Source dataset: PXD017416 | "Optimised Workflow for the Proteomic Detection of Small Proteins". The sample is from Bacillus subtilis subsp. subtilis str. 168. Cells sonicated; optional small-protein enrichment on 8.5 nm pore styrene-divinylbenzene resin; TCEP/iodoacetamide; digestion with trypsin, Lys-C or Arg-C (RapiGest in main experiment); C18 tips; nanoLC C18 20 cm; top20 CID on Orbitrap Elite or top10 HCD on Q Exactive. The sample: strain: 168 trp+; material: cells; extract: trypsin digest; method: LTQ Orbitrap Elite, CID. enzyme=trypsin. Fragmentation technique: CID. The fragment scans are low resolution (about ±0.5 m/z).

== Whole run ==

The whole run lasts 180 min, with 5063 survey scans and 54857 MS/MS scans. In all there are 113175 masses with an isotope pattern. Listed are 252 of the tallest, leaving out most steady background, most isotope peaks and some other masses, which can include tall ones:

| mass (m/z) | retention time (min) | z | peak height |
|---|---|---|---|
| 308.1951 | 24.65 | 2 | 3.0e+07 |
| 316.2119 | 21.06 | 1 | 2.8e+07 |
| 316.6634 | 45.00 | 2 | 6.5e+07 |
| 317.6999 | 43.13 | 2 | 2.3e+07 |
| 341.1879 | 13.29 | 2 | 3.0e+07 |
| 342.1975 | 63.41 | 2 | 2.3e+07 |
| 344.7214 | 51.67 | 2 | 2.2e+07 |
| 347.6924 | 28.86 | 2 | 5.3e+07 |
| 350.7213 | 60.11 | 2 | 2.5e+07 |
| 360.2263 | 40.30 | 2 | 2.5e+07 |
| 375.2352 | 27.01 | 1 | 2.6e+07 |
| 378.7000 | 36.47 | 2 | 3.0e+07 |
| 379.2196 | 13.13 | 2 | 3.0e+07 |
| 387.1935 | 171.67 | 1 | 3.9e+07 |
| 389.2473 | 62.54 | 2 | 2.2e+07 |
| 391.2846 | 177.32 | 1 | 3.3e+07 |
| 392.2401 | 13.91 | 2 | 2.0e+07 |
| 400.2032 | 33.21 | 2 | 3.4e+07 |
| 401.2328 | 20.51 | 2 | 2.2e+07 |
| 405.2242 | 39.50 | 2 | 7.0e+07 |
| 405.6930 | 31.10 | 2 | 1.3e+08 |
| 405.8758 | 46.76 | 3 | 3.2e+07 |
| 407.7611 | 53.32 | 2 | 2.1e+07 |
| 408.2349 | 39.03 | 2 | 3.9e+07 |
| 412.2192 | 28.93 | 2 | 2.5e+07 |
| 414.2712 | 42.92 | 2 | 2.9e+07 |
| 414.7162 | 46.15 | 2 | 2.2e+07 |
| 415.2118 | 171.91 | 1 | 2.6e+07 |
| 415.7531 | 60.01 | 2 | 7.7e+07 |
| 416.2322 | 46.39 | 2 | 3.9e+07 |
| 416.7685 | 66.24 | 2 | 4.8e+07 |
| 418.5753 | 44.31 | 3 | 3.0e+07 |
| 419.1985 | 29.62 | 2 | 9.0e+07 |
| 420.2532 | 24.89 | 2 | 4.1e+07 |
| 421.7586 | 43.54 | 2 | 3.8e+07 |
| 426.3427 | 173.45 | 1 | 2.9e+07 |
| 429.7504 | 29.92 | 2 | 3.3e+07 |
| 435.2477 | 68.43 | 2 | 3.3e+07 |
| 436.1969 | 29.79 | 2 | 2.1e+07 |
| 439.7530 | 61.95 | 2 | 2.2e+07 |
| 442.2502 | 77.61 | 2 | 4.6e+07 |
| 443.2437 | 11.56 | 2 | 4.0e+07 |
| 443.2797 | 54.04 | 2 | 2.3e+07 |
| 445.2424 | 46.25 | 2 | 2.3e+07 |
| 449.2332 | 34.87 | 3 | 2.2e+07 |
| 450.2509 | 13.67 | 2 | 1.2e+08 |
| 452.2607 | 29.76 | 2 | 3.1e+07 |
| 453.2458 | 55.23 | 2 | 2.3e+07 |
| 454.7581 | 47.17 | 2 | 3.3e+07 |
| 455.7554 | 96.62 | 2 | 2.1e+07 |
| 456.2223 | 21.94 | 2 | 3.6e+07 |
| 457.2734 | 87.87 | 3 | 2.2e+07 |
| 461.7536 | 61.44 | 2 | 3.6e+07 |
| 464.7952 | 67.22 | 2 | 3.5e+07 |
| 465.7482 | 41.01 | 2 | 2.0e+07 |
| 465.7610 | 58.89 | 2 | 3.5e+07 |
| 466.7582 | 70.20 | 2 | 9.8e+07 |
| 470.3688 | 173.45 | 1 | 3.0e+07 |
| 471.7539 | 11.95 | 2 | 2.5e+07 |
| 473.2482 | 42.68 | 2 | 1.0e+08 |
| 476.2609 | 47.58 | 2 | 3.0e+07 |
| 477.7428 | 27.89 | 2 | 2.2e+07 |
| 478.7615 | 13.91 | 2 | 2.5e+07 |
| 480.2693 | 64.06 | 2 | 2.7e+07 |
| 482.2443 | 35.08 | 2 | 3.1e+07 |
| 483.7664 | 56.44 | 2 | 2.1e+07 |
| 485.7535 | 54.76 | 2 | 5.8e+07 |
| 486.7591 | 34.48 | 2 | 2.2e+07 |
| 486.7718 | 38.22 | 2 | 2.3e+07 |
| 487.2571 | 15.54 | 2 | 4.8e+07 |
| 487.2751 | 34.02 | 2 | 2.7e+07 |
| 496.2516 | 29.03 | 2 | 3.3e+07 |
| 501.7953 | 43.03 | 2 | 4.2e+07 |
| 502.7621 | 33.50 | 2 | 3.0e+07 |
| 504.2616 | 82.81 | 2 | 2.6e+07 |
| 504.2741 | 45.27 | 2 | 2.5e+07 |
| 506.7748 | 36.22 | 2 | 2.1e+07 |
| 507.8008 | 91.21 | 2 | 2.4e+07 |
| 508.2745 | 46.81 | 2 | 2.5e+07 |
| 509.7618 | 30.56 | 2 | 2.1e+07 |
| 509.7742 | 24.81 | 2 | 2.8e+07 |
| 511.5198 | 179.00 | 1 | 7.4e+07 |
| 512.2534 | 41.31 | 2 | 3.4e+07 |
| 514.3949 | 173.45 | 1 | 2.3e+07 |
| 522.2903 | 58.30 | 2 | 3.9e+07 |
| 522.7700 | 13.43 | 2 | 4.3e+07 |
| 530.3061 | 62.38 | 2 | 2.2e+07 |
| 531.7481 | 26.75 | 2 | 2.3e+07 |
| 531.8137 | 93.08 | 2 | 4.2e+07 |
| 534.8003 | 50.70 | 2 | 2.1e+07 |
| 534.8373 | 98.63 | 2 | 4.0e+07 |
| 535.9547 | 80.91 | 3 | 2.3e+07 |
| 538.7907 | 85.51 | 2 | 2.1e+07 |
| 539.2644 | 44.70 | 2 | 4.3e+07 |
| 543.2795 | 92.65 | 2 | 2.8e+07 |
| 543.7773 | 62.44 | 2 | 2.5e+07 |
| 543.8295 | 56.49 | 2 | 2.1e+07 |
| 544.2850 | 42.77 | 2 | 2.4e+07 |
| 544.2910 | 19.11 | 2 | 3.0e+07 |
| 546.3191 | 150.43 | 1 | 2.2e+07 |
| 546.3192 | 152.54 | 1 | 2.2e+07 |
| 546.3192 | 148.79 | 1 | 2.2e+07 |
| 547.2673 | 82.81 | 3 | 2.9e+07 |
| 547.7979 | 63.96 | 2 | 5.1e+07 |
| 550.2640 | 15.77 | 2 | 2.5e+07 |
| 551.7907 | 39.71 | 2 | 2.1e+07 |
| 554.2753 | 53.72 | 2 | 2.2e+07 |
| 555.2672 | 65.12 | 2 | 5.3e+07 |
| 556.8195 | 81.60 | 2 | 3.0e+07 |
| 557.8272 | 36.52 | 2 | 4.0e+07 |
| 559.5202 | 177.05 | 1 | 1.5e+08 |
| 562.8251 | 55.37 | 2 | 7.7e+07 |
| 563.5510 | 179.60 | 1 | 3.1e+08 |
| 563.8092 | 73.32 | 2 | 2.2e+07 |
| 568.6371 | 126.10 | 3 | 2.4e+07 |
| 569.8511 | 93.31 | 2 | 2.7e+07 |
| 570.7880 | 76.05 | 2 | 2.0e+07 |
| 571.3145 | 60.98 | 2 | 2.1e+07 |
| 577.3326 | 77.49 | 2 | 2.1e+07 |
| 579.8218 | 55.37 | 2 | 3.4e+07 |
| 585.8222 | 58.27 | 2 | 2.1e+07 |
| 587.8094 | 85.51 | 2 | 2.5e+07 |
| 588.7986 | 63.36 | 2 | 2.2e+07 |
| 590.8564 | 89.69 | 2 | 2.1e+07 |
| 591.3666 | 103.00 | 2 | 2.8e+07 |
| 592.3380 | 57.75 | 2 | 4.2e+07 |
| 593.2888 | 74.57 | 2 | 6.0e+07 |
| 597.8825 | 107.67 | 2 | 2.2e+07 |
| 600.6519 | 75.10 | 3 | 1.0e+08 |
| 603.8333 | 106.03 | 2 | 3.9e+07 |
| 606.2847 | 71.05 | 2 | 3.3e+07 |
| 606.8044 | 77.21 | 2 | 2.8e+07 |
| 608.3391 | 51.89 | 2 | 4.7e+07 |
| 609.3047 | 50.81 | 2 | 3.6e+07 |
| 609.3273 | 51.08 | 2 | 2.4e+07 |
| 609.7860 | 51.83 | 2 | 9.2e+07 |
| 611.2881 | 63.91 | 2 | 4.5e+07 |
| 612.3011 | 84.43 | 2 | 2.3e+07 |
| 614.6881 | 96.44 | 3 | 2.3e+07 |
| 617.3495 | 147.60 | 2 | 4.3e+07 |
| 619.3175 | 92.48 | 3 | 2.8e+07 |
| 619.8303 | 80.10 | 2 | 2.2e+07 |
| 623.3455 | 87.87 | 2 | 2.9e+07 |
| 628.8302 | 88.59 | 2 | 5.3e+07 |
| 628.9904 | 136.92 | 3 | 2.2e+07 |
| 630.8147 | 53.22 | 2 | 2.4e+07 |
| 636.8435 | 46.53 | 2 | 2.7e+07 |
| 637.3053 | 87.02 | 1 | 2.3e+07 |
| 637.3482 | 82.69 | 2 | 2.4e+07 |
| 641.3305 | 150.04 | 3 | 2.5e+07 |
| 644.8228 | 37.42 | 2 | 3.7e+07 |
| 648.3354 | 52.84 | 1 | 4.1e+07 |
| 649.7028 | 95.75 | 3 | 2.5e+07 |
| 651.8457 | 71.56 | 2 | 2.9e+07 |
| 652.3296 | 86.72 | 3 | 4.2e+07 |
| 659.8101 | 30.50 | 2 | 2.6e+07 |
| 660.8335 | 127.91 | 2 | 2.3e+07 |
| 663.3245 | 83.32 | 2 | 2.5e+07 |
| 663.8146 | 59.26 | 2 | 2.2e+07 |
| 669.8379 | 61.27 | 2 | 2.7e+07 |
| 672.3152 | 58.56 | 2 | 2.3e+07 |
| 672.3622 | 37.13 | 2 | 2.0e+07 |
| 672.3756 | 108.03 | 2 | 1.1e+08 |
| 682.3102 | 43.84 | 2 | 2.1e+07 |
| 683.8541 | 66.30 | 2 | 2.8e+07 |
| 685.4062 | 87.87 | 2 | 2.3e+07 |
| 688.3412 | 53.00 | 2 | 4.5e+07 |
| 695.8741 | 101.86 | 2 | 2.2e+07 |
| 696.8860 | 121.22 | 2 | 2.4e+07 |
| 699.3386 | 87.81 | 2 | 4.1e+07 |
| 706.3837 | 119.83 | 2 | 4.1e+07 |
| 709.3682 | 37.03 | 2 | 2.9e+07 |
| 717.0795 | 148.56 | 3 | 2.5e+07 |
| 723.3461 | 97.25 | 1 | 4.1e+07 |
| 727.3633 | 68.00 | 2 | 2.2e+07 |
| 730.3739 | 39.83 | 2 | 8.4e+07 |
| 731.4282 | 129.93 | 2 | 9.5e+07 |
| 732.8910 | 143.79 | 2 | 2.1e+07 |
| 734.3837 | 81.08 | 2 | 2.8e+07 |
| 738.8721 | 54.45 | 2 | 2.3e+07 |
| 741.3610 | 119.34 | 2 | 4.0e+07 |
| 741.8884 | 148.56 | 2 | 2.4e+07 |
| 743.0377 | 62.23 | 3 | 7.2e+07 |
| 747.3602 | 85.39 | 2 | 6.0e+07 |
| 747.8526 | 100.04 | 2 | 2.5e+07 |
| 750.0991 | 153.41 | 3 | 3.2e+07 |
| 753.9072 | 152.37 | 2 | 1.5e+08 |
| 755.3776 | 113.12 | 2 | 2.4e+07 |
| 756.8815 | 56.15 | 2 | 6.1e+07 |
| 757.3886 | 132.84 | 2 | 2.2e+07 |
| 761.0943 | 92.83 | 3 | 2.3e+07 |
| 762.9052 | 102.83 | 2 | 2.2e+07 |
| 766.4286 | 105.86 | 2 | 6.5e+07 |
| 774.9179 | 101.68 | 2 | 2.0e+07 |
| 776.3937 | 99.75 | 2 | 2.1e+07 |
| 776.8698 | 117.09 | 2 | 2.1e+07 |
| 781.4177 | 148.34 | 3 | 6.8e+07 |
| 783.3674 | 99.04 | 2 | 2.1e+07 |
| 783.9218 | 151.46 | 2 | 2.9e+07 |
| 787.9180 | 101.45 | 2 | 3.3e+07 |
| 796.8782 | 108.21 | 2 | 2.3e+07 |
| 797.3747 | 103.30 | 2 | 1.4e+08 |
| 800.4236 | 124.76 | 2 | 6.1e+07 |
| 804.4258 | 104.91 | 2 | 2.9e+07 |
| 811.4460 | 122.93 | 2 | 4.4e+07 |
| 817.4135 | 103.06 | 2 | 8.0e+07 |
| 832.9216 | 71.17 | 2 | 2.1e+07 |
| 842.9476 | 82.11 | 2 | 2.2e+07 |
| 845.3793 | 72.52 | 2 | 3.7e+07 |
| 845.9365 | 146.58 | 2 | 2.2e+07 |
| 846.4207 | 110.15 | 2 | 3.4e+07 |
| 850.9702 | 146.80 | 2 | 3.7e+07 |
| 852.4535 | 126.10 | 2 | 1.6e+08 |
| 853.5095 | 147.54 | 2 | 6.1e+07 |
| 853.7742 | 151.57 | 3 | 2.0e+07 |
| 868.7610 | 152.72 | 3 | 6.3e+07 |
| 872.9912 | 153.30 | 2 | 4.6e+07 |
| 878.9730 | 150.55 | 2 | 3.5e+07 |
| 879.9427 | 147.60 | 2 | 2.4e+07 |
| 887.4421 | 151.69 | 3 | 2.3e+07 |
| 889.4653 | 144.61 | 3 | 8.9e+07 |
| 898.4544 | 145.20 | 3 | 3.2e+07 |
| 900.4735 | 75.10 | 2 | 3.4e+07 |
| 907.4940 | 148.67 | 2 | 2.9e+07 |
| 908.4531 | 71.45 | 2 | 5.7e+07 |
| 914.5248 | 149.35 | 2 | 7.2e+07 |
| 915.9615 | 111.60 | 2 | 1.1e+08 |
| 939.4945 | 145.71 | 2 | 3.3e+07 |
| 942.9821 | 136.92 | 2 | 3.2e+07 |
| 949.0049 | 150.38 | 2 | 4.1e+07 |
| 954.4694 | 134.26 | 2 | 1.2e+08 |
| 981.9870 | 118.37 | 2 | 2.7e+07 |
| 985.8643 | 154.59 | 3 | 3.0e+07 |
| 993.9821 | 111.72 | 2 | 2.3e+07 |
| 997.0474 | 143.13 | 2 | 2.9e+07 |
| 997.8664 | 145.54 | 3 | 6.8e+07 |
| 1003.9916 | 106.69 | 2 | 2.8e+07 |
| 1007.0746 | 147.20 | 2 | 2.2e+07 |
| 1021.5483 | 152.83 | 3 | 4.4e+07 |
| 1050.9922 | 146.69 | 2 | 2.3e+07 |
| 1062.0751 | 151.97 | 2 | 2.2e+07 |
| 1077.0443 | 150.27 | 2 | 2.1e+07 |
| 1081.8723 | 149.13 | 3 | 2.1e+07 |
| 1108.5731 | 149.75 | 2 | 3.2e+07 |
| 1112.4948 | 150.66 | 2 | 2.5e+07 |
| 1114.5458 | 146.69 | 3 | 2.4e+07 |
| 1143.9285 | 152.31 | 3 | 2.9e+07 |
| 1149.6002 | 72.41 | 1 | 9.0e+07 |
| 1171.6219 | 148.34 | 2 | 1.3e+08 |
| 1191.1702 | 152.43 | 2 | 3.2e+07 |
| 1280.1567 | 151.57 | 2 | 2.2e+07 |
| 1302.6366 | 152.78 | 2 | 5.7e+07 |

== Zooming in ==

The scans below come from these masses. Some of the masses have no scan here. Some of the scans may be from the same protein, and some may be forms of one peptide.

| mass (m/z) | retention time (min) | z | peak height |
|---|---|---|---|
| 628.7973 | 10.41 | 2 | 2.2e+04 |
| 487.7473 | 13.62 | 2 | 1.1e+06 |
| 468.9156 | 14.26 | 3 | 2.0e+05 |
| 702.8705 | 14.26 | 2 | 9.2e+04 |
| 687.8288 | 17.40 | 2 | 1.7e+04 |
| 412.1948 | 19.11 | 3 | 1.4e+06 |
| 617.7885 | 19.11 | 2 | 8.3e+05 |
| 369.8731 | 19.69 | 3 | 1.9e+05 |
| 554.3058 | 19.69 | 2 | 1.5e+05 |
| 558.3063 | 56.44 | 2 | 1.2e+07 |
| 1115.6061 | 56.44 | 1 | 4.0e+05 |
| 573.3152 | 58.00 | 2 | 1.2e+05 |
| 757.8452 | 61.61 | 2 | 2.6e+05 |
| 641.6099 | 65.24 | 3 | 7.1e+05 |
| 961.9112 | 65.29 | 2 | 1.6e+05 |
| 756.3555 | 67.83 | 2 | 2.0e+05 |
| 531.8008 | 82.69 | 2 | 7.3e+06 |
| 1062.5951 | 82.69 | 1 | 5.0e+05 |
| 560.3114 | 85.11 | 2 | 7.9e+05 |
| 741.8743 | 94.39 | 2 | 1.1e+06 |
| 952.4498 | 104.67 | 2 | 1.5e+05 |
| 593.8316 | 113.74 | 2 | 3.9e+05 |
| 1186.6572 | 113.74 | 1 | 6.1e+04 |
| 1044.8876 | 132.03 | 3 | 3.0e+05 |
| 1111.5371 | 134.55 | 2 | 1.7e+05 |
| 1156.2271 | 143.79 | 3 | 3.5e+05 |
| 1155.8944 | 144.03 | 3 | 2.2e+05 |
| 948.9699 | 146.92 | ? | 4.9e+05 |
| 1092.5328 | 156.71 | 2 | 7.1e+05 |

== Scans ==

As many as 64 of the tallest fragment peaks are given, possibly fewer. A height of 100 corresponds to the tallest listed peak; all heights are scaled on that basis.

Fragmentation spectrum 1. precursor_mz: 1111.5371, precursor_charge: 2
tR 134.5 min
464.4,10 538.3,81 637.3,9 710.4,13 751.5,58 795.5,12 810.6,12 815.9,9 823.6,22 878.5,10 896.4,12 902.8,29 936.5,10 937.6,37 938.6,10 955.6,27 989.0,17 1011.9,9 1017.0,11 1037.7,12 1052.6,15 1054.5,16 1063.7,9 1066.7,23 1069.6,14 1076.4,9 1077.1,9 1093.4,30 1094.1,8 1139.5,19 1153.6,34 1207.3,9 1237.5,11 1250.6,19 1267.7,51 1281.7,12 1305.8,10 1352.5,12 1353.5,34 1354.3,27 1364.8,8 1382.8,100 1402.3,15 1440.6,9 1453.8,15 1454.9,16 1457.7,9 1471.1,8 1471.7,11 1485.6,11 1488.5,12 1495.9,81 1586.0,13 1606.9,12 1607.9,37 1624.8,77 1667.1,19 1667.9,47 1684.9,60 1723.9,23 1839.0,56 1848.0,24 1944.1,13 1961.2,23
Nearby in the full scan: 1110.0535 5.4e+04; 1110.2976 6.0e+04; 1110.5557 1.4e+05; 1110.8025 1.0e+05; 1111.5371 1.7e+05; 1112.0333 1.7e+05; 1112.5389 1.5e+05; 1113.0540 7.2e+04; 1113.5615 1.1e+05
Fragment assignments:
ion	m/z
y4	538.3
y5 +V	637.3
y6 +N	751.5
y7 +W	937.6
y8 +E	1066.7
y9 +S	1153.6
y10 +N	1267.7
y11 +D	1382.8
y12 +L	1495.9
y13 +E	1624.8
y14 +V	1723.9
y15 +D	1839.0
b9	955.6
b10 +N	1069.6
b13 +SEW	1471.7
b15 +NV	1684.9
b16 +Y	1848.0
y10-NH3	1250.6
y11-H2O	1364.8
y13-H2O	1606.9
b7-NH3	710.4
b8-NH3	823.6
b10-NH3	1052.6
b13-H2O	1453.8
b17-NH3	1944.1
y7 isotope	938.6
Proposed peptide: NLGVDVELDNSEWNVYIDK
Conf.: 90%
Other possibilities: DLGVNVELDNSEWNVYIDK [5%]
More than one peptide fits the precursor and some of the fragments.
From: Oligopeptide-binding protein OppA (oppA, P24141)

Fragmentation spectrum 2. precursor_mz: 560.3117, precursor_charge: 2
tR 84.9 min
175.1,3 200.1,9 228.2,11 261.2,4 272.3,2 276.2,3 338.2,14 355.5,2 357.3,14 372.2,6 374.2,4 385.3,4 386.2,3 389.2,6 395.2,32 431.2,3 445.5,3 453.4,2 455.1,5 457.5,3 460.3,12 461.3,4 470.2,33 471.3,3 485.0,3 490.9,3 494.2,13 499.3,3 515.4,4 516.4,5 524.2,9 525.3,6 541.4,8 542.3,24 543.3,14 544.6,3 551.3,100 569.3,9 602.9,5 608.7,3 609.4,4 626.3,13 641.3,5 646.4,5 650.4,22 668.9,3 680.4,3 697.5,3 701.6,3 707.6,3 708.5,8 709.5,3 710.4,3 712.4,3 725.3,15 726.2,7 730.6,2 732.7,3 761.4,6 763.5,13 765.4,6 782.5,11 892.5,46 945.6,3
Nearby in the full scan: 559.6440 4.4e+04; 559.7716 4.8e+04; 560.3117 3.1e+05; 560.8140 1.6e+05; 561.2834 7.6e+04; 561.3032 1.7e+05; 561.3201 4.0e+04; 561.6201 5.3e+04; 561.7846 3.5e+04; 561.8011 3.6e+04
Fragment assignments:
ion	m/z
y1 +R	175.1
y2 +Y	338.2
y3 +G	395.2
y4 +V	494.2
y5^2 +G	276.2
y6 +V	650.4
y7 +L	763.5
y8 +E	892.5
b2 +[Carbamidomethyl]-GL	228.2
b3 +E	357.3
b4 +L	470.2
b5 +V	569.3
b6 +G	626.3
b7 +V	725.3
b8 +G	782.5
b9 +Y	945.6
a2	200.1
a5	541.4
b4 isotope	471.3
b7 isotope	726.2
Proposed peptide: [Carbamidomethyl]-GLELVGVGYR
Conf.: 70%
From: Large ribosomal subunit protein uL6 (rplF, P46898), if the peptide is right

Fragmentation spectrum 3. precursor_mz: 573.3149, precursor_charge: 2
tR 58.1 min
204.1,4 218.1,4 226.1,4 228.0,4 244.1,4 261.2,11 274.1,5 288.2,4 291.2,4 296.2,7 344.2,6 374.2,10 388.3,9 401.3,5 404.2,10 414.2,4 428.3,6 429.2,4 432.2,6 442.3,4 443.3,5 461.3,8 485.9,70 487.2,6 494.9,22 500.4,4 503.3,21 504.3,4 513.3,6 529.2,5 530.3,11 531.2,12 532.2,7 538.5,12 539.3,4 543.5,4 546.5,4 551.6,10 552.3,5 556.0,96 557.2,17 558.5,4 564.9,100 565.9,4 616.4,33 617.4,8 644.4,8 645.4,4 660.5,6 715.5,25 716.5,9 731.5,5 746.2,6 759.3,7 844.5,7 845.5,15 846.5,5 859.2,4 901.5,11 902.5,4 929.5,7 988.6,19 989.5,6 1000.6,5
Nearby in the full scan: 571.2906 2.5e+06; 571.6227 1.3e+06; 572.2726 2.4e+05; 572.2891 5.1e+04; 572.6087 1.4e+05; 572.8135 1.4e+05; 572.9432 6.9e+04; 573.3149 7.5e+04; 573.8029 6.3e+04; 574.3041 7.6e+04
Fragment assignments: no ion series assigned
Proposed peptide: no confident match

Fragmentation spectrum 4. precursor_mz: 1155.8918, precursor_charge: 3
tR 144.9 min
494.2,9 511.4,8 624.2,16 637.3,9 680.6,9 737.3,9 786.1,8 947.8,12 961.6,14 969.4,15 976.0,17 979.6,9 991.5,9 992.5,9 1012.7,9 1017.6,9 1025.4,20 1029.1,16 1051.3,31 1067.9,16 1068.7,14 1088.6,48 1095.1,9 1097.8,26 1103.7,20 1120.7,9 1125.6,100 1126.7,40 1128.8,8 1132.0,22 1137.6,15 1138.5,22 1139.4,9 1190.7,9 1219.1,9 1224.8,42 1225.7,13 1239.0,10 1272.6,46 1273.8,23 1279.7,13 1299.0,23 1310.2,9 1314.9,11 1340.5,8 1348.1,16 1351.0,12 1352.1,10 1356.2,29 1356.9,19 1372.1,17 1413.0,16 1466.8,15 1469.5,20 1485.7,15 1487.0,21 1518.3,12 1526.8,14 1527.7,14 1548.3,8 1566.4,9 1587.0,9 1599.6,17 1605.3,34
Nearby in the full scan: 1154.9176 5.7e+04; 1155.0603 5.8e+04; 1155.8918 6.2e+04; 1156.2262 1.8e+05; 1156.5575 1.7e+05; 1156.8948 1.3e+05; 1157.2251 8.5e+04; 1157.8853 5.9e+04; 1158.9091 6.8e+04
Fragment assignments:
ion	m/z
y4	494.2
y6 +VS	680.6
y10	1125.6
y11 +F	1272.6
y13 +NV	1485.7
y17^2	961.6
y19^2 +LV	1067.9
y21^2 +GA	1132.0
y24^2 +C[Carbamidomethyl]SS	1299.0
y25^2 +D	1356.2
y26^2 +I	1413.0
y27^2 +L	1469.5
y29^3 +VD	1051.3
b21^2	1097.8
b28^2	1487.0
b15-NH3	1527.7
b21-H2O^2	1088.6
b30-H2O^2	1587.0
y28^2 or b15-H2O	1526.8
y10 isotope	1126.7
y11 isotope	1273.8
Proposed peptide: EQGVDLIDC[Carbamidomethyl]SSGALVHADINVFPGYQVSFAEK
Conf.: 90%
From: NADPH dehydrogenase (namA, P54550)

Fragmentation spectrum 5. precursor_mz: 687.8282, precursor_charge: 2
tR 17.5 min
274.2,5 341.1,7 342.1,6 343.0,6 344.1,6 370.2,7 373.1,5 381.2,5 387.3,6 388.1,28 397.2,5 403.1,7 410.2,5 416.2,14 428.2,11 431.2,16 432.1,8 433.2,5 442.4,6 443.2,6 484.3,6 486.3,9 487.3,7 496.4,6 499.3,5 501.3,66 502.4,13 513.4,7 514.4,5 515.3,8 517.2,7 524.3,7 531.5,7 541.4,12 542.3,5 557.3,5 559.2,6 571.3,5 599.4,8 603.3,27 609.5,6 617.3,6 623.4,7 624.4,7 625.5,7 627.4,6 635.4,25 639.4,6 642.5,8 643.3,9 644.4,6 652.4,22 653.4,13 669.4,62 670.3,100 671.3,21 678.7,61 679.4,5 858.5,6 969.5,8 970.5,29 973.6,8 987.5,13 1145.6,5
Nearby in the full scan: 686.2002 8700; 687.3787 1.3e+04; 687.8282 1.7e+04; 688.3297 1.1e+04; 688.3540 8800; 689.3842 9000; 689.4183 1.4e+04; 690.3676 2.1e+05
Fragment assignments:
ion	m/z
y4	388.1
y8	858.5
y9 +D	973.6
y11 +TA	1145.6
b5	517.2
b9	987.5
y3-NH3	274.2
y4-H2O	370.2
b5-H2O	499.3
b6-H2O	627.4
b9-H2O	969.5
b9-NH3	970.5
prec-H2O^2	678.7
Proposed peptide: QTTADQENVPSGK
Conf.: 90%
From: Uncharacterized protein YwsA (ywsA, P96728)

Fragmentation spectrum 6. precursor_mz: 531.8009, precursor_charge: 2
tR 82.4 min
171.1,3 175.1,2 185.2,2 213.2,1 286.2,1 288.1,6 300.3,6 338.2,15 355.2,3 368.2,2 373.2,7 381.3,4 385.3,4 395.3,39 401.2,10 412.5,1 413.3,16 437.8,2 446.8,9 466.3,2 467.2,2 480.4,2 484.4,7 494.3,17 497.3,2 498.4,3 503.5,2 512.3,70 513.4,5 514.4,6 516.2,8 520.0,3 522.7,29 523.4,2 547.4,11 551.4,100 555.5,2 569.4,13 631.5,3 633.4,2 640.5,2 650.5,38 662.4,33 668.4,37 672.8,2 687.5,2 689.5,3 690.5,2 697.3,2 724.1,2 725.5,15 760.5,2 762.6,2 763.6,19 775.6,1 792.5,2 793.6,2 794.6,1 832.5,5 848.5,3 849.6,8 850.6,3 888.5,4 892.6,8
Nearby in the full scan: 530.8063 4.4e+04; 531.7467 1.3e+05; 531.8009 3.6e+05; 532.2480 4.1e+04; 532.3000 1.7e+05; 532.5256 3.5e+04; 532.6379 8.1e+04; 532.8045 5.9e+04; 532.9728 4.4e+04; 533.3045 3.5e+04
Fragment assignments:
ion	m/z
y2 +YR	338.2
y3 +G	395.3
y4 +V	494.3
y5 +G	551.4
y6 +V	650.5
y7 +L	763.6
y8 +E	892.6
y8^2	446.8
y9^2 +L	503.5
b2 +GL	171.1
b3 +E	300.3
b4 +L	413.3
b5 +V	512.3
b6 +G	569.4
b7 +V	668.4
b8 +G	725.5
b9 +Y	888.5
a4	385.3
a5	484.4
a7	640.5
prec-H2O^2	522.7
b5 isotope	513.4
Proposed peptide: GLELVGVGYR
Conf.: 99%
From: Large ribosomal subunit protein uL6 (rplF, P46898)

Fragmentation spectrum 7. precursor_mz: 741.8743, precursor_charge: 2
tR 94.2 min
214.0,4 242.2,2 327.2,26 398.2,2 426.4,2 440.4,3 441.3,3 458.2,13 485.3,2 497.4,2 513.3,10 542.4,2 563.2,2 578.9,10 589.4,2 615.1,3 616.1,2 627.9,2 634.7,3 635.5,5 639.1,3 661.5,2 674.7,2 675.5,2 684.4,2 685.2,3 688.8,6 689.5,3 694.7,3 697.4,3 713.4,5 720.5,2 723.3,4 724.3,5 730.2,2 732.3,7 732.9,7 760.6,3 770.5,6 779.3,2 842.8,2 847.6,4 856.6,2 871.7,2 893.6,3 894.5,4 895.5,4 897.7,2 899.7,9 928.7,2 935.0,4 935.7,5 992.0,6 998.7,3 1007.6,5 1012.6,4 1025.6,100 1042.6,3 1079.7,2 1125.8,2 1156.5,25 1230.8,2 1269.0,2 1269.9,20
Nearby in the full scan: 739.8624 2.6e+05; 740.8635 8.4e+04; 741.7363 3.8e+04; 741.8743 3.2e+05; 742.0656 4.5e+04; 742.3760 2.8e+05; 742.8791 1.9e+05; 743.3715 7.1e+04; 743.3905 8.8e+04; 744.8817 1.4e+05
Fragment assignments:
ion	m/z
y3 +YFR	485.3
y9	1025.6
y9^2	513.3
y10 +M	1156.5
y10^2	578.9
y11 +I	1269.9
y11^2	635.5
b2 +[Carbamidomethyl]-GV	214.0
b3 +I	327.2
b4 +M	458.2
b9	899.7
b10 +V	998.7
y9-H2O	1007.6
b4-H2O	440.4
prec-H2O^2	732.9
Proposed peptide: [Carbamidomethyl]-GVIMPGTGEVYFR
Conf.: 80%
From: Oligopeptide-binding protein OppA (oppA, P24141), if the peptide is right

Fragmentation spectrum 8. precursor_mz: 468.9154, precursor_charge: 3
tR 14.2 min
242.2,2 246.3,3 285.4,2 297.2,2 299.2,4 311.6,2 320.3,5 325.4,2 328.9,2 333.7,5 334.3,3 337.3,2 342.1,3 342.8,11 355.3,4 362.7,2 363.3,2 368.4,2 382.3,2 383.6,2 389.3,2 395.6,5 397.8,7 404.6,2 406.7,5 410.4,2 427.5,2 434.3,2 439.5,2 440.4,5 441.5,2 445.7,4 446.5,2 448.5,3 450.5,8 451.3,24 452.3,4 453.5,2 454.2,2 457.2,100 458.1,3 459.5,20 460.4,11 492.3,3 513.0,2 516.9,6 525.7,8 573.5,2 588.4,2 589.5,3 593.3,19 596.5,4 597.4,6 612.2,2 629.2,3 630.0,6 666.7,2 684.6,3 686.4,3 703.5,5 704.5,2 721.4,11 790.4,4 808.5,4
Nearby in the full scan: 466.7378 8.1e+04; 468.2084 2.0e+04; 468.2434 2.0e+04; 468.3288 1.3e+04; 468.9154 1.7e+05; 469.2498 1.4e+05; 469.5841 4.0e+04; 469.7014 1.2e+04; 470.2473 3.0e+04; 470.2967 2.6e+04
Fragment assignments:
ion	m/z
y4	492.3
y5 +T	593.3
y6 +Q	721.4
y7 +S	808.5
y9^2 +NQ	525.7
b3 +KLL	355.3
b5 +NQ	597.4
b6^2 +S	342.8
b8^2 +QT	457.2
b4-H2O	451.3
Proposed peptide: KLLNQSQTETDK
Conf.: 99%
From: Oligopeptide-binding protein OppA (oppA, P24141)

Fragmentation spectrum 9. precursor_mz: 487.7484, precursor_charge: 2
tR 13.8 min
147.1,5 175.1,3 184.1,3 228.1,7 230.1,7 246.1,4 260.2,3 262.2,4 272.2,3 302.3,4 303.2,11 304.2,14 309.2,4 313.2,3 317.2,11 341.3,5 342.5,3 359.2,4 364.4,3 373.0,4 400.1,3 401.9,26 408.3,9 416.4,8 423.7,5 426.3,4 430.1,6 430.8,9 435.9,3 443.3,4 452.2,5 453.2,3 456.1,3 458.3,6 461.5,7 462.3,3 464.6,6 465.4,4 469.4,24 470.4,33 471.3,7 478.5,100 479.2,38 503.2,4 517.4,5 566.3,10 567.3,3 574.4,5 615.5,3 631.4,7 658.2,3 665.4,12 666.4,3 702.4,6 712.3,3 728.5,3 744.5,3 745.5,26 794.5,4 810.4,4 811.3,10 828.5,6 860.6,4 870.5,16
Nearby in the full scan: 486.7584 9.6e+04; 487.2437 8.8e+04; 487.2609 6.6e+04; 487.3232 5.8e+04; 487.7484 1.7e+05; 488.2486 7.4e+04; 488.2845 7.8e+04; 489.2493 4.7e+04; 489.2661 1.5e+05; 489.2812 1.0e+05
Fragment assignments:
ion	m/z
y1 +K	147.1
y2 +V	246.1
y3 +A	317.2
y4 +V	416.4
y5 +T	517.4
y6 +N	631.4
y7 +N	745.5
y8 +D	860.6
y8^2	430.8
b2 +ND	230.1
b4 +NN	458.3
b6 +TV	658.2
b8 +AV	828.5
y2-H2O	228.1
y7-NH3	728.5
b7-NH3	712.3
b8-H2O	810.4
b8-NH3	811.3
a4	430.1
prec-H2O^2	478.5
Proposed peptide: NDNNTVAVK
Conf.: 99%
From: Large ribosomal subunit protein uL6 (rplF, P46898)

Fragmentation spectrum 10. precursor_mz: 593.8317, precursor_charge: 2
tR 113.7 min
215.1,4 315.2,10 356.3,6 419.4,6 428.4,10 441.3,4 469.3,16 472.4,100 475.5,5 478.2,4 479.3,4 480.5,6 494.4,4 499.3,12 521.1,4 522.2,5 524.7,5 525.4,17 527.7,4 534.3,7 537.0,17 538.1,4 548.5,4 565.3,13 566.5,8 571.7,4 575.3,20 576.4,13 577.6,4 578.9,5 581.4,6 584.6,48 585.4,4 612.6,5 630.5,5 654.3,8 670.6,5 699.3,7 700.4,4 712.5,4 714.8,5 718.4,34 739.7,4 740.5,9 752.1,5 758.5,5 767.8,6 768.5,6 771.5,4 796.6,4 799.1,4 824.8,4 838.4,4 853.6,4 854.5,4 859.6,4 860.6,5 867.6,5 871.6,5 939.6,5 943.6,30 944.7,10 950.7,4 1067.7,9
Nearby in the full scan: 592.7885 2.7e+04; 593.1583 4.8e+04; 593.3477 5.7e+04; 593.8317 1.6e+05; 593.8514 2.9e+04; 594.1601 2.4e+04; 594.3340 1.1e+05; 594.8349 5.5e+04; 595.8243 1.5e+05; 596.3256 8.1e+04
Fragment assignments:
ion	m/z
y4	419.4
y5 +D	534.3
y7 +PS	718.4
b3 +LLE	356.3
b4 +I	469.3
b5 +P	566.5
b7 +SD	768.5
b8 +V	867.6
b10 +TV	1067.7
b5-H2O	548.5
b9-H2O	950.7
a4	441.3
a7	740.5
prec-H2O^2	584.6
Proposed peptide: LLEIPSDVTVT
Conf.: 99%
From: Large ribosomal subunit protein uL6 (rplF, P46898)

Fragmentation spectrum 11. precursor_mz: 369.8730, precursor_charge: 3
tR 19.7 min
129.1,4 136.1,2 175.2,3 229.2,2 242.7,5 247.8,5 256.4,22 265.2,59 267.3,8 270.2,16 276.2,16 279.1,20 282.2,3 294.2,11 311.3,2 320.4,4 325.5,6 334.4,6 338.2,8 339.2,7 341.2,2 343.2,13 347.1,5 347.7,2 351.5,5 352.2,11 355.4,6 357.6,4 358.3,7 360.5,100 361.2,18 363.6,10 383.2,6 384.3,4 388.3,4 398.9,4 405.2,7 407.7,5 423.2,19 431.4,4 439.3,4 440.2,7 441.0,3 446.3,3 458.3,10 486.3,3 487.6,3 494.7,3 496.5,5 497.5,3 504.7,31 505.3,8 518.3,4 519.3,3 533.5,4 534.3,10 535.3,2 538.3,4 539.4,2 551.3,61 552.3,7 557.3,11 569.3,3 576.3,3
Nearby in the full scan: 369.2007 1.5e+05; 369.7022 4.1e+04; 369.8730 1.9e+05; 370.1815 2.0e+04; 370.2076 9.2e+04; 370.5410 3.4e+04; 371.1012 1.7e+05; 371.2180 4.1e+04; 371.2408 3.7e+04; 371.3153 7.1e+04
Fragment assignments:
ion	m/z
y2 +FK	294.2
y3 +E	423.2
y4 +Q	551.3
y8^2	504.7
b4	458.3
b5 +V	557.3
b5^2	279.1
b6^2 +Q	343.2
y3-H2O	405.2
y4-NH3	534.3
y4-H2O^2	267.3
b5-H2O^2	270.2
y4^2 or y2-H2O	276.2
y4-NH3 isotope	535.3
y4 isotope	552.3
Proposed peptide: VKETVQEFK
Conf.: 99%
From: NADPH dehydrogenase (namA, P54550)

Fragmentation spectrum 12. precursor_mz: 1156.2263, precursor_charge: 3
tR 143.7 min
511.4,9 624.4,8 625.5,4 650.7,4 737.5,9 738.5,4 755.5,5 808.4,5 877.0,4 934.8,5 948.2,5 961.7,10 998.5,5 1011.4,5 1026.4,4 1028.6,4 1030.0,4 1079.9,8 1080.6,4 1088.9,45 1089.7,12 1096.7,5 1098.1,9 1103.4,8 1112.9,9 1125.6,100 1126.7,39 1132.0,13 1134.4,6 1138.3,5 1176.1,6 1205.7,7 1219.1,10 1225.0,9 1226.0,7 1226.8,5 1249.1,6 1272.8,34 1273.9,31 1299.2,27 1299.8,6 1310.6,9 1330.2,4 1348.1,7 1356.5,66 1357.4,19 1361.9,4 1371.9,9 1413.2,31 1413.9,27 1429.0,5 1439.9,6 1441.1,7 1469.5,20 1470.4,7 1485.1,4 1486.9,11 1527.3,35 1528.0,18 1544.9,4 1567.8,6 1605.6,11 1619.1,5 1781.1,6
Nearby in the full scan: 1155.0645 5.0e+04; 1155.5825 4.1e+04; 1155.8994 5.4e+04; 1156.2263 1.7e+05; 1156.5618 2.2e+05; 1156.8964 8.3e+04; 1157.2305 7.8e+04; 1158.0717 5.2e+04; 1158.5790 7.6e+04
Against scan 4, the neutral mass is about 1.00 Da heavier. The peaks in common include scan 4's b21^2, y10, y11, y21^2, y24^2, y25^2 and y26^2.
Fragment assignments:
ion	m/z
y7	808.4
y9 +GY	1028.6
y10 +P	1125.6
y11 +F	1272.8
y12 +V	1371.9
y13 +N[Deamidated]	1486.9
y20^2	1103.4
y21^2 +G	1132.0
y23^2 +SS	1219.1
y24^2 +C[Carbamidomethyl]	1299.2
y25^2 +D	1356.5
y26^2 +I	1413.2
y28^2 +DL	1527.3
y30^2 +GV	1605.6
b7	755.5
b15	1544.9
b17^2 +HA	877.0
b18^2 +D	934.8
b21^2 +IN[Deamidated]V	1098.1
b25^2	1330.2
b5-H2O	511.4
b6-H2O	624.4
b7-H2O	737.5
y10 isotope	1126.7
y11 isotope	1273.9
Proposed peptide: EQGVDLIDC[Carbamidomethyl]SSGALVHADIN[Deamidated]VFPGYQVSFAEK
Conf.: 90%
From: NADPH dehydrogenase (namA, P54550)

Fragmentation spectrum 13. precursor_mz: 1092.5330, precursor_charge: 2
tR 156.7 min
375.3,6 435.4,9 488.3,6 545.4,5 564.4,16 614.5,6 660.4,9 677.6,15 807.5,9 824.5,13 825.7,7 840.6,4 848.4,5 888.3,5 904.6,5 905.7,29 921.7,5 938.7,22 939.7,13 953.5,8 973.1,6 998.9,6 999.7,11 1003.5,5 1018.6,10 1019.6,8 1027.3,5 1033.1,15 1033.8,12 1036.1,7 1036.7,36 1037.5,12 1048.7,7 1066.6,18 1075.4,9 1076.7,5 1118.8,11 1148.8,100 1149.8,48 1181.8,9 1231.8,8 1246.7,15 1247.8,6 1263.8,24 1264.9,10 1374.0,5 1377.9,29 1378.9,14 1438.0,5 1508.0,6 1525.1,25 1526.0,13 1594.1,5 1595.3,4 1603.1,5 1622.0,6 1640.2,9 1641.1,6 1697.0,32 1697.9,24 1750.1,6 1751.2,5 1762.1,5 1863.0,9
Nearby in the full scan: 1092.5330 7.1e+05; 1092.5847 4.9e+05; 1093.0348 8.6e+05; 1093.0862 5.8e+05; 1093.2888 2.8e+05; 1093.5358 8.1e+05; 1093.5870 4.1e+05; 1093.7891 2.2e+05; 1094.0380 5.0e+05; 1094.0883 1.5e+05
Fragment assignments:
ion	m/z
y3 +LFR	435.4
y4 +E	564.4
y5 +L	677.6
y6 +F	824.5
y7 +N	938.7
y9 +PI	1148.8
y10 +D	1263.8
y11 +N	1377.9
y12 +F	1525.1
y14 +GD	1697.0
y15^2 +L	905.7
y16^2 +W	998.9
y17^2 +G	1027.3
b3 +MGW	375.3
b4 +L	488.3
b5 +G	545.4
b6 +D	660.4
b7 +F	807.5
b9 +ND	1036.7
b11 +PI	1246.7
b15	1750.1
b16 +L	1863.0
y8-H2O	1033.8
y13-H2O	1622.0
b8-NH3	904.6
b9-H2O	1018.6
y6 isotope	825.7
y7 isotope	939.7
b9 isotope	1037.5
y9 isotope	1149.8
b11 isotope	1247.8
y10 isotope	1264.9
y11 isotope	1378.9
y12 isotope	1526.0
y14 isotope	1697.9
b15 isotope	1751.2
Proposed peptide: MGWLGDFNDPINFLELFR
Conf.: 99%
From: Oligopeptide-binding protein OppA (oppA, P24141)

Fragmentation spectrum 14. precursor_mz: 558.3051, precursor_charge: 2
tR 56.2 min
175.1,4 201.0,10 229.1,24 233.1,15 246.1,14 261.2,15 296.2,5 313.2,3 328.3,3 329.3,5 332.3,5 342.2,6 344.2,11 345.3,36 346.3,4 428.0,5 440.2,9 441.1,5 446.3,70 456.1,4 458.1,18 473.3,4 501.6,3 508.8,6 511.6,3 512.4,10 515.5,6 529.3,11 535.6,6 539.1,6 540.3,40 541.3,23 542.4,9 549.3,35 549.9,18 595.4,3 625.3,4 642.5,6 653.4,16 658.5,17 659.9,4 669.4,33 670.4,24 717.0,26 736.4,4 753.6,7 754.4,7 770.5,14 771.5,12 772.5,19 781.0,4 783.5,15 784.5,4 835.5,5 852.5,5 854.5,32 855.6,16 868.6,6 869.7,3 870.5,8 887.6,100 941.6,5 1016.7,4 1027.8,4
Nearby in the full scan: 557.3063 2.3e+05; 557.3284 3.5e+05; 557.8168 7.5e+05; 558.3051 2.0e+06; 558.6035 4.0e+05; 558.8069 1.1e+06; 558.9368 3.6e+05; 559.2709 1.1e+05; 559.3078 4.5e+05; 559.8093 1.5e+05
Fragment assignments:
ion	m/z
y1 +R	175.1
y2 +A	246.1
y3 +V	345.3
y4 +T	446.3
y6 +VL	658.5
y7 +N	772.5
y8 +D	887.6
y9^2 +E	508.8
b2 +VE	229.1
b3 +D	344.2
b4 +N	458.1
b6 +VL	670.4
b9 +TVA	941.6
y3-NH3	328.3
b4-H2O	440.2
b6-NH3	653.4
b7-H2O	753.6
b8-H2O	852.5
prec-H2O^2	549.3
Proposed peptide: VEDNVLTVAR
Conf.: 99%
From: Large ribosomal subunit protein uL6 (rplF, P46898)

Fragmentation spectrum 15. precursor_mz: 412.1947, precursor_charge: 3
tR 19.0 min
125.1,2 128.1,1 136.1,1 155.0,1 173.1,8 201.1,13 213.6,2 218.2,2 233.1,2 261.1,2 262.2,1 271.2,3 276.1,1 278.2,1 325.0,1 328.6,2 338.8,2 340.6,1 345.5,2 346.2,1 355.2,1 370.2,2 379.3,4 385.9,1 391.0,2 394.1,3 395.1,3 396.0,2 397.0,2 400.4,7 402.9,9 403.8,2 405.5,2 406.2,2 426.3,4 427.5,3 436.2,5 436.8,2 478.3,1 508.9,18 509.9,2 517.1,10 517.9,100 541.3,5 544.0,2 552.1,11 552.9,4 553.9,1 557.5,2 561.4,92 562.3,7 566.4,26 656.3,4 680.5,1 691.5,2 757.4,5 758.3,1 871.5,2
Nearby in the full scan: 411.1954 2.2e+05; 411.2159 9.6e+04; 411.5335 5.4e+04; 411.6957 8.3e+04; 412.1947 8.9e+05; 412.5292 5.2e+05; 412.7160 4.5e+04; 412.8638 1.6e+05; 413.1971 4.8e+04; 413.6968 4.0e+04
Fragment assignments:
ion	m/z
y4	426.3
y5 +D	541.3
y5^2	271.2
y6 +D	656.3
y7 +T	757.4
y7^2	379.3
y8 +N	871.5
y8^2	436.2
y9^2 +Y	517.9
y10^2 +S	561.4
b2 +LS	201.1
y7-H2O^2	370.2
y9-H2O^2	508.9
a2	173.1
y7 isotope	758.3
Proposed peptide: LSYNTDDAHAK
Conf.: 99%
From: Oligopeptide-binding protein OppA (oppA, P24141)

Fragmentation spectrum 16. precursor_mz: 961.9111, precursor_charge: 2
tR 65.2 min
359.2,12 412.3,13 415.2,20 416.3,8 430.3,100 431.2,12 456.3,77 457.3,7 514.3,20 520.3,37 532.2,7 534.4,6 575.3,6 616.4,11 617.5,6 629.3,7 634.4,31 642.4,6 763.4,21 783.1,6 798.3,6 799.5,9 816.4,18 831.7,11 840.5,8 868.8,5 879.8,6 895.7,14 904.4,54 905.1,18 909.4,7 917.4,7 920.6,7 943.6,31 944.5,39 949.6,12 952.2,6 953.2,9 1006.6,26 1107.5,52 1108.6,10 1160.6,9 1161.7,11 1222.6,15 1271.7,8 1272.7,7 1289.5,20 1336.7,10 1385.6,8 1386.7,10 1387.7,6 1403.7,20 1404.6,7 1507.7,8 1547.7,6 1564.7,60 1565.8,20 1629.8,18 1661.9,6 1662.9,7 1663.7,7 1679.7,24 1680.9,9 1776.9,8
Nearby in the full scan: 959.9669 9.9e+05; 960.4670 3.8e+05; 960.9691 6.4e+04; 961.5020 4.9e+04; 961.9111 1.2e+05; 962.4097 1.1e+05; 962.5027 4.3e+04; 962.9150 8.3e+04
Fragment assignments:
ion	m/z
y4	520.3
y5 +N	634.4
y6 +E	763.4
y7 +W	949.6
y8 +G	1006.6
y9 +T	1107.5
y10 +D	1222.6
y11 +N	1336.7
y13 +GN	1507.7
y14 +G	1564.7
y14^2	783.1
y15 +D	1679.7
y15^2	840.5
y16^2 +K	904.4
b3 +DKD	359.2
b8	816.4
b9 +T	917.4
b11 +GW	1160.6
b12 +E	1289.5
b13 +N	1403.7
b15 +PE	1629.8
b16 +F	1776.9
y5-H2O	616.4
y14-NH3	1547.7
b5-NH3	456.3
b8-H2O	798.3
b13-H2O	1385.6
prec-H2O^2	953.2
b5-NH3 isotope	457.3
y9 isotope	1108.6
b13 isotope	1404.6
y14 isotope	1565.8
Proposed peptide: DKDGGNNDTGWENPEFK
Conf.: 99%
From: Oligopeptide-binding protein OppA (oppA, P24141) (or a close relative)

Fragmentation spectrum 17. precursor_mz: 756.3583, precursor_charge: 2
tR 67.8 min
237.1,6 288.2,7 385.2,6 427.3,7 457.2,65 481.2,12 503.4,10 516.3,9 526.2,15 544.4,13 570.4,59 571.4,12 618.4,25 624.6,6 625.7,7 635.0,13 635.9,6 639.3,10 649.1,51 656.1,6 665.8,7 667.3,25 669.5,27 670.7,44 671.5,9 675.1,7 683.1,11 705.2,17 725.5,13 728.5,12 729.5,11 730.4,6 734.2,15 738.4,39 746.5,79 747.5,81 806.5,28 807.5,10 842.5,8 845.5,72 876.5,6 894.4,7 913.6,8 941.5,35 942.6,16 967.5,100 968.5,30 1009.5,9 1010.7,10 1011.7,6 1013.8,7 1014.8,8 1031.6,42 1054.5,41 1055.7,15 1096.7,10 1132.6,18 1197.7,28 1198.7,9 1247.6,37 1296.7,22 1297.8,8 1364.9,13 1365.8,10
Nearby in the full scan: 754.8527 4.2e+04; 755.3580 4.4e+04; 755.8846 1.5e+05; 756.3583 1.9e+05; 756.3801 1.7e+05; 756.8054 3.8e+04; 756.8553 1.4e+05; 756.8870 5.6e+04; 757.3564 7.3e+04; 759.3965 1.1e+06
Fragment assignments:
ion	m/z
y4	503.4
y5 +D	618.4
y6 +Q	746.5
y7 +V	845.5
y8 +W	1031.6
y8^2	516.3
y9 +T	1132.6
y10 +D	1247.6
y10^2	624.6
y11^2 +T	675.1
b4	481.2
b5 +W	667.3
b7 +VQ	894.4
b8 +D	1009.5
y6-H2O	728.5
b7-H2O	876.5
a2	237.1
a5	639.3
prec-H2O^2	747.5
Proposed peptide: YTDTWVQDENLK
Conf.: 99%
From: Oligopeptide-binding protein OppA (oppA, P24141)

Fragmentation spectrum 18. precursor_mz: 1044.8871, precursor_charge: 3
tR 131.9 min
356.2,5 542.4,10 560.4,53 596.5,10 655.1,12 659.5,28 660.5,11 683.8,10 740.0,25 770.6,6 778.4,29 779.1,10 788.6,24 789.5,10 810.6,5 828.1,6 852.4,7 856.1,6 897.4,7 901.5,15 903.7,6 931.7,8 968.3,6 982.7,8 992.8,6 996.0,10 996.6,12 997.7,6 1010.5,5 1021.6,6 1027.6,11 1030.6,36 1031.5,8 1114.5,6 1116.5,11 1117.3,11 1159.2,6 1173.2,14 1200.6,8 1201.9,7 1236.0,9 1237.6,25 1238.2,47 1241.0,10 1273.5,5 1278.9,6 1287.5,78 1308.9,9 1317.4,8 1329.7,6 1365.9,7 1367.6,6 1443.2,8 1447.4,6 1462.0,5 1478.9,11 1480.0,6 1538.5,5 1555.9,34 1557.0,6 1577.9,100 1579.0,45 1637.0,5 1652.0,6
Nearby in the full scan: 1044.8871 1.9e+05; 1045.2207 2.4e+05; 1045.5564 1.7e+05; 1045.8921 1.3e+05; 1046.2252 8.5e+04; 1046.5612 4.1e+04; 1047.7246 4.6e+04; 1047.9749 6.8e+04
Fragment assignments:
ion	m/z
y5	560.4
y6 +V	659.5
y8 +IE	901.5
y9 +E	1030.6
y11 +GI	1200.6
y12 +E	1329.7
y14 +PE	1555.9
y14^2	778.4
y15^2 +V	828.1
y21^2	1159.2
y22^2 +Y	1241.0
b5	596.5
b8 +GYS	903.7
b12	1365.9
b12^2	683.8
b13 +I	1478.9
b13^2	740.0
b14 +V	1577.9
b18^2	996.0
b20^2 +IE	1116.5
b21^2 +I	1173.2
b22^2 +E	1237.6
b23^2 +V	1287.5
b26^2 +PSQ	1443.2
y5-H2O	542.4
y7-H2O	770.6
y15-H2O	1637.0
y7 or a7	788.6
y6 isotope	660.5
y9 isotope	1031.5
b13 isotope	1480.0
y14 isotope	1557.0
b14 isotope	1579.0
Proposed peptide: [Carbamidomethyl]-LVLNVGYSHPVEIVPEEGIEIEVPSQTK
Conf.: 55%
From: Large ribosomal subunit protein uL6 (rplF, P46898), if the peptide is right

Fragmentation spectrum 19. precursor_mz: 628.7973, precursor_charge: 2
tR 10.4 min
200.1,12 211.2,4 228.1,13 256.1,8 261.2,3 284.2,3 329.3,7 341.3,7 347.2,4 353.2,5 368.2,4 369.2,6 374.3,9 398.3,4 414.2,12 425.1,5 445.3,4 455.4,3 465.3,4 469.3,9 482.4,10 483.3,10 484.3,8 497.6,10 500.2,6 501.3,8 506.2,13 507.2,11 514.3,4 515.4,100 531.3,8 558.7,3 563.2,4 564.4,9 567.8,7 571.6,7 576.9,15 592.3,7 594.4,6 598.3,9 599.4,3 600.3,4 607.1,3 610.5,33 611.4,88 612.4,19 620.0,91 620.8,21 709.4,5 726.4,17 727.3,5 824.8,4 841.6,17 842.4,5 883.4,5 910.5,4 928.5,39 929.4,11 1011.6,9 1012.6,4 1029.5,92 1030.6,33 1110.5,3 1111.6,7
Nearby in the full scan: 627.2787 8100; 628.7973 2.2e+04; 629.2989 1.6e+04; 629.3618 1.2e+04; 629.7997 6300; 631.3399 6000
Fragment assignments:
ion	m/z
y2 +HK	284.2
y3 +G	341.3
y4 +Q	469.3
y5 +E	598.3
y6 +Q	726.4
y7 +D	841.6
y8 +S	928.5
y9 +T	1029.5
y9^2	515.4
b2 +NI	228.1
b3 +T	329.3
b5 +SD	531.3
b10	1110.5
y6-NH3	709.4
y8-H2O	910.5
y9-H2O^2	506.2
b2-NH3	211.2
b4-H2O	398.3
b5-NH3	514.3
a2	200.1
prec-H2O^2	620.0
y5 isotope	599.4
y6 isotope	727.3
y8 isotope	929.4
y9 isotope	1030.6
Proposed peptide: NITSDQEQGHK
Conf.: 99%
From: Undecaprenyl-diphosphatase (uppP, P94507)

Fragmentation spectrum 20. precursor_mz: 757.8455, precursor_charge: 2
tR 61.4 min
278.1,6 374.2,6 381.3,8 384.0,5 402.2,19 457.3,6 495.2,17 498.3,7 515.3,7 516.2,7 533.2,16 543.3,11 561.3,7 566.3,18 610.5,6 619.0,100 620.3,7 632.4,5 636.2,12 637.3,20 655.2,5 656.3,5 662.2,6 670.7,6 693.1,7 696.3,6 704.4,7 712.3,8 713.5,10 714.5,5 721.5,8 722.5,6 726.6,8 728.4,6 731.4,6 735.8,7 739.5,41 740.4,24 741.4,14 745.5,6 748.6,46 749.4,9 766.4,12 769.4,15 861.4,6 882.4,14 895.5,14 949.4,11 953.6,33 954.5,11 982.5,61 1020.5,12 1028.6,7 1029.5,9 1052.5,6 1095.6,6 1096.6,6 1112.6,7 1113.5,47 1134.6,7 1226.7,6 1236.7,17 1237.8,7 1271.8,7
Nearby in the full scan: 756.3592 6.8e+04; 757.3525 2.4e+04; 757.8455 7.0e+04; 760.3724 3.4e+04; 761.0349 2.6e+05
Fragment assignments:
ion	m/z
y3 +SFK	381.3
y4 +N	495.2
y5 +A	566.3
y6 +A	637.3
y7 +E	766.4
y8 +E	895.5
y9 +S	982.5
y10 +M	1113.5
y11 +L	1226.7
b4	402.2
b5 +M	533.2
b9	949.4
b10 +A	1020.5
b11 +N	1134.6
y10-H2O	1095.6
b5-H2O	515.3
b5-NH3	516.2
b7-H2O	731.4
b8-NH3	861.4
a4	374.2
prec-H2O^2	748.6
Proposed peptide: SSNLMSEEAANSFK
Conf.: 99%
From: Undecaprenyl-diphosphatase (uppP, P94507)

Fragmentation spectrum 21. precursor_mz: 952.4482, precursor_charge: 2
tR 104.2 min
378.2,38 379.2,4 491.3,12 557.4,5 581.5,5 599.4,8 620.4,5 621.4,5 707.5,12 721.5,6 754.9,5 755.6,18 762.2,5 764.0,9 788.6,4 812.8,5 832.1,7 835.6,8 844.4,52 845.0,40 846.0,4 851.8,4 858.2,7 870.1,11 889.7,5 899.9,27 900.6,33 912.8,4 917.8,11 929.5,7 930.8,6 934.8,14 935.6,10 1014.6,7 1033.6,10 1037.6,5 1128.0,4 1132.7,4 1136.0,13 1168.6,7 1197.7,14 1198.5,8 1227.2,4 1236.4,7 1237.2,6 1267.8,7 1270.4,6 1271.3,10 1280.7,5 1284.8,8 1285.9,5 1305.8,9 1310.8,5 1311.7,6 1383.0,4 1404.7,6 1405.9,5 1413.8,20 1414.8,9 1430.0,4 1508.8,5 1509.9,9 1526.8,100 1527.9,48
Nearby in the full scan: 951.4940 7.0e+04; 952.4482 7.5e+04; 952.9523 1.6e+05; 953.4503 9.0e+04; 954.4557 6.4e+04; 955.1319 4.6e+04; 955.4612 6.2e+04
Fragment assignments:
ion	m/z
y3 +PDF	378.2
y4 +L	491.3
y5 +E	620.4
y6 +S	707.5
y8 +NL	934.8
y11 +KEN	1305.8
y15^2	844.4
b6	599.4
b11	1197.7
b12 +S	1284.8
b13 +E	1413.8
b14 +L	1526.8
b14^2	764.0
b16^2 +PD	870.1
y15-H2O^2	835.6
b6-H2O	581.5
b12-NH3	1267.8
b14-H2O	1508.8
b14-NH3	1509.9
y3 isotope	379.2
y8 isotope	935.6
b11 isotope	1198.5
b12 isotope	1285.9
b13 isotope	1414.8
b14 isotope	1527.9
Proposed peptide: SEPDGIKENNLSELPDF
Conf.: 99%
From: Uncharacterized protein YwsA (ywsA, P96728)

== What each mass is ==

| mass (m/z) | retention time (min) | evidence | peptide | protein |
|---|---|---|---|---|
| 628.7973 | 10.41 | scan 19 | NITSDQEQGHK | uppP |
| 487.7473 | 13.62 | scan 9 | NDNNTVAVK | rplF |
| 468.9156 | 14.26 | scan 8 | KLLNQSQTETDK | oppA |
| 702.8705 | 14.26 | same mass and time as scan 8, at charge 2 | KLLNQSQTETDK | oppA |
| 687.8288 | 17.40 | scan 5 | QTTADQENVPSGK | ywsA |
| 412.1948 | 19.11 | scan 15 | LSYNTDDAHAK | oppA |
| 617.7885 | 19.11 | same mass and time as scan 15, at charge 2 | LSYNTDDAHAK | oppA |
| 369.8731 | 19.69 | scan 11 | VKETVQEFK | namA |
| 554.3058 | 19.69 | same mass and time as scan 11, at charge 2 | VKETVQEFK | namA |
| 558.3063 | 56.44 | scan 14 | VEDNVLTVAR | rplF |
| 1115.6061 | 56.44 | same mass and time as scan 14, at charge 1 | VEDNVLTVAR | rplF |
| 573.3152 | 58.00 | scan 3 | no label | - |
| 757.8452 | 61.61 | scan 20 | SSNLMSEEAANSFK | uppP |
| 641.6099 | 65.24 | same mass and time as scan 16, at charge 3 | DKDGGNNDTGWENPEFK | oppA (or a close relative) |
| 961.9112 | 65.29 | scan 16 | DKDGGNNDTGWENPEFK | oppA (or a close relative) |
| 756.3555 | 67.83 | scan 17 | YTDTWVQDENLK | oppA |
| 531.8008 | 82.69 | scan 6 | GLELVGVGYR | rplF |
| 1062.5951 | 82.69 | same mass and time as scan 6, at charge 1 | GLELVGVGYR | rplF |
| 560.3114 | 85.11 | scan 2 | [Carbamidomethyl]-GLELVGVGYR (uncertain) | rplF, if the peptide is right |
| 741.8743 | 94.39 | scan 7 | [Carbamidomethyl]-GVIMPGTGEVYFR (uncertain) | oppA, if the peptide is right |
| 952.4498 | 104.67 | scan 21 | SEPDGIKENNLSELPDF | ywsA |
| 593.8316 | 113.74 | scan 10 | LLEIPSDVTVT | rplF |
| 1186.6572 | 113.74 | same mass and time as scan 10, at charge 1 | LLEIPSDVTVT | rplF |
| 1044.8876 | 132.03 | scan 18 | [Carbamidomethyl]-LVLNVGYSHPVEIVPEEGIEIEVPSQTK (uncertain) | rplF, if the peptide is right |
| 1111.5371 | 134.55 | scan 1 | NLGVDVELDNSEWNVYIDK | oppA |
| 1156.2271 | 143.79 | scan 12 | EQGVDLIDC[Carbamidomethyl]SSGALVHADIN[Deamidated]VFPGYQVSFAEK | namA |
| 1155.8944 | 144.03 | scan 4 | EQGVDLIDC[Carbamidomethyl]SSGALVHADINVFPGYQVSFAEK | namA |
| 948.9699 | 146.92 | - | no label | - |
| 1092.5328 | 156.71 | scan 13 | MGWLGDFNDPINFLELFR | oppA |

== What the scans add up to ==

- Scans 1, 8, 13, 15, 16 and 17: 6 peptides of Oligopeptide-binding protein OppA (oppA, P24141). These scans cover residues 393-403, 415-433, 444-490 and 516-527 of its 545 residues. 1 of the peptides could also come from a close relative. Scan 7 may belong here too.
- Scans 4, 11 and 12: 2 peptides of NADPH dehydrogenase (namA, P54550). These scans cover residues 139-147 and 240-271 of its 338 residues.
- Scans 5 and 21: 2 peptides of Uncharacterized protein YwsA (ywsA, P96728). These scans cover residues 15-27 and 82-98 of its 98 residues.
- Scans 6, 9, 10 and 14: 4 peptides of Large ribosomal subunit protein uL6 (rplF, P46898). These scans cover residues 8-18, 20-28, 46-55 and 87-96 of its 179 residues. Scans 2 and 18 may belong here too.
- Scans 19 and 20: 2 peptides of Undecaprenyl-diphosphatase (uppP, P94507). These scans cover residues 40-53 and 81-91 of its 276 residues.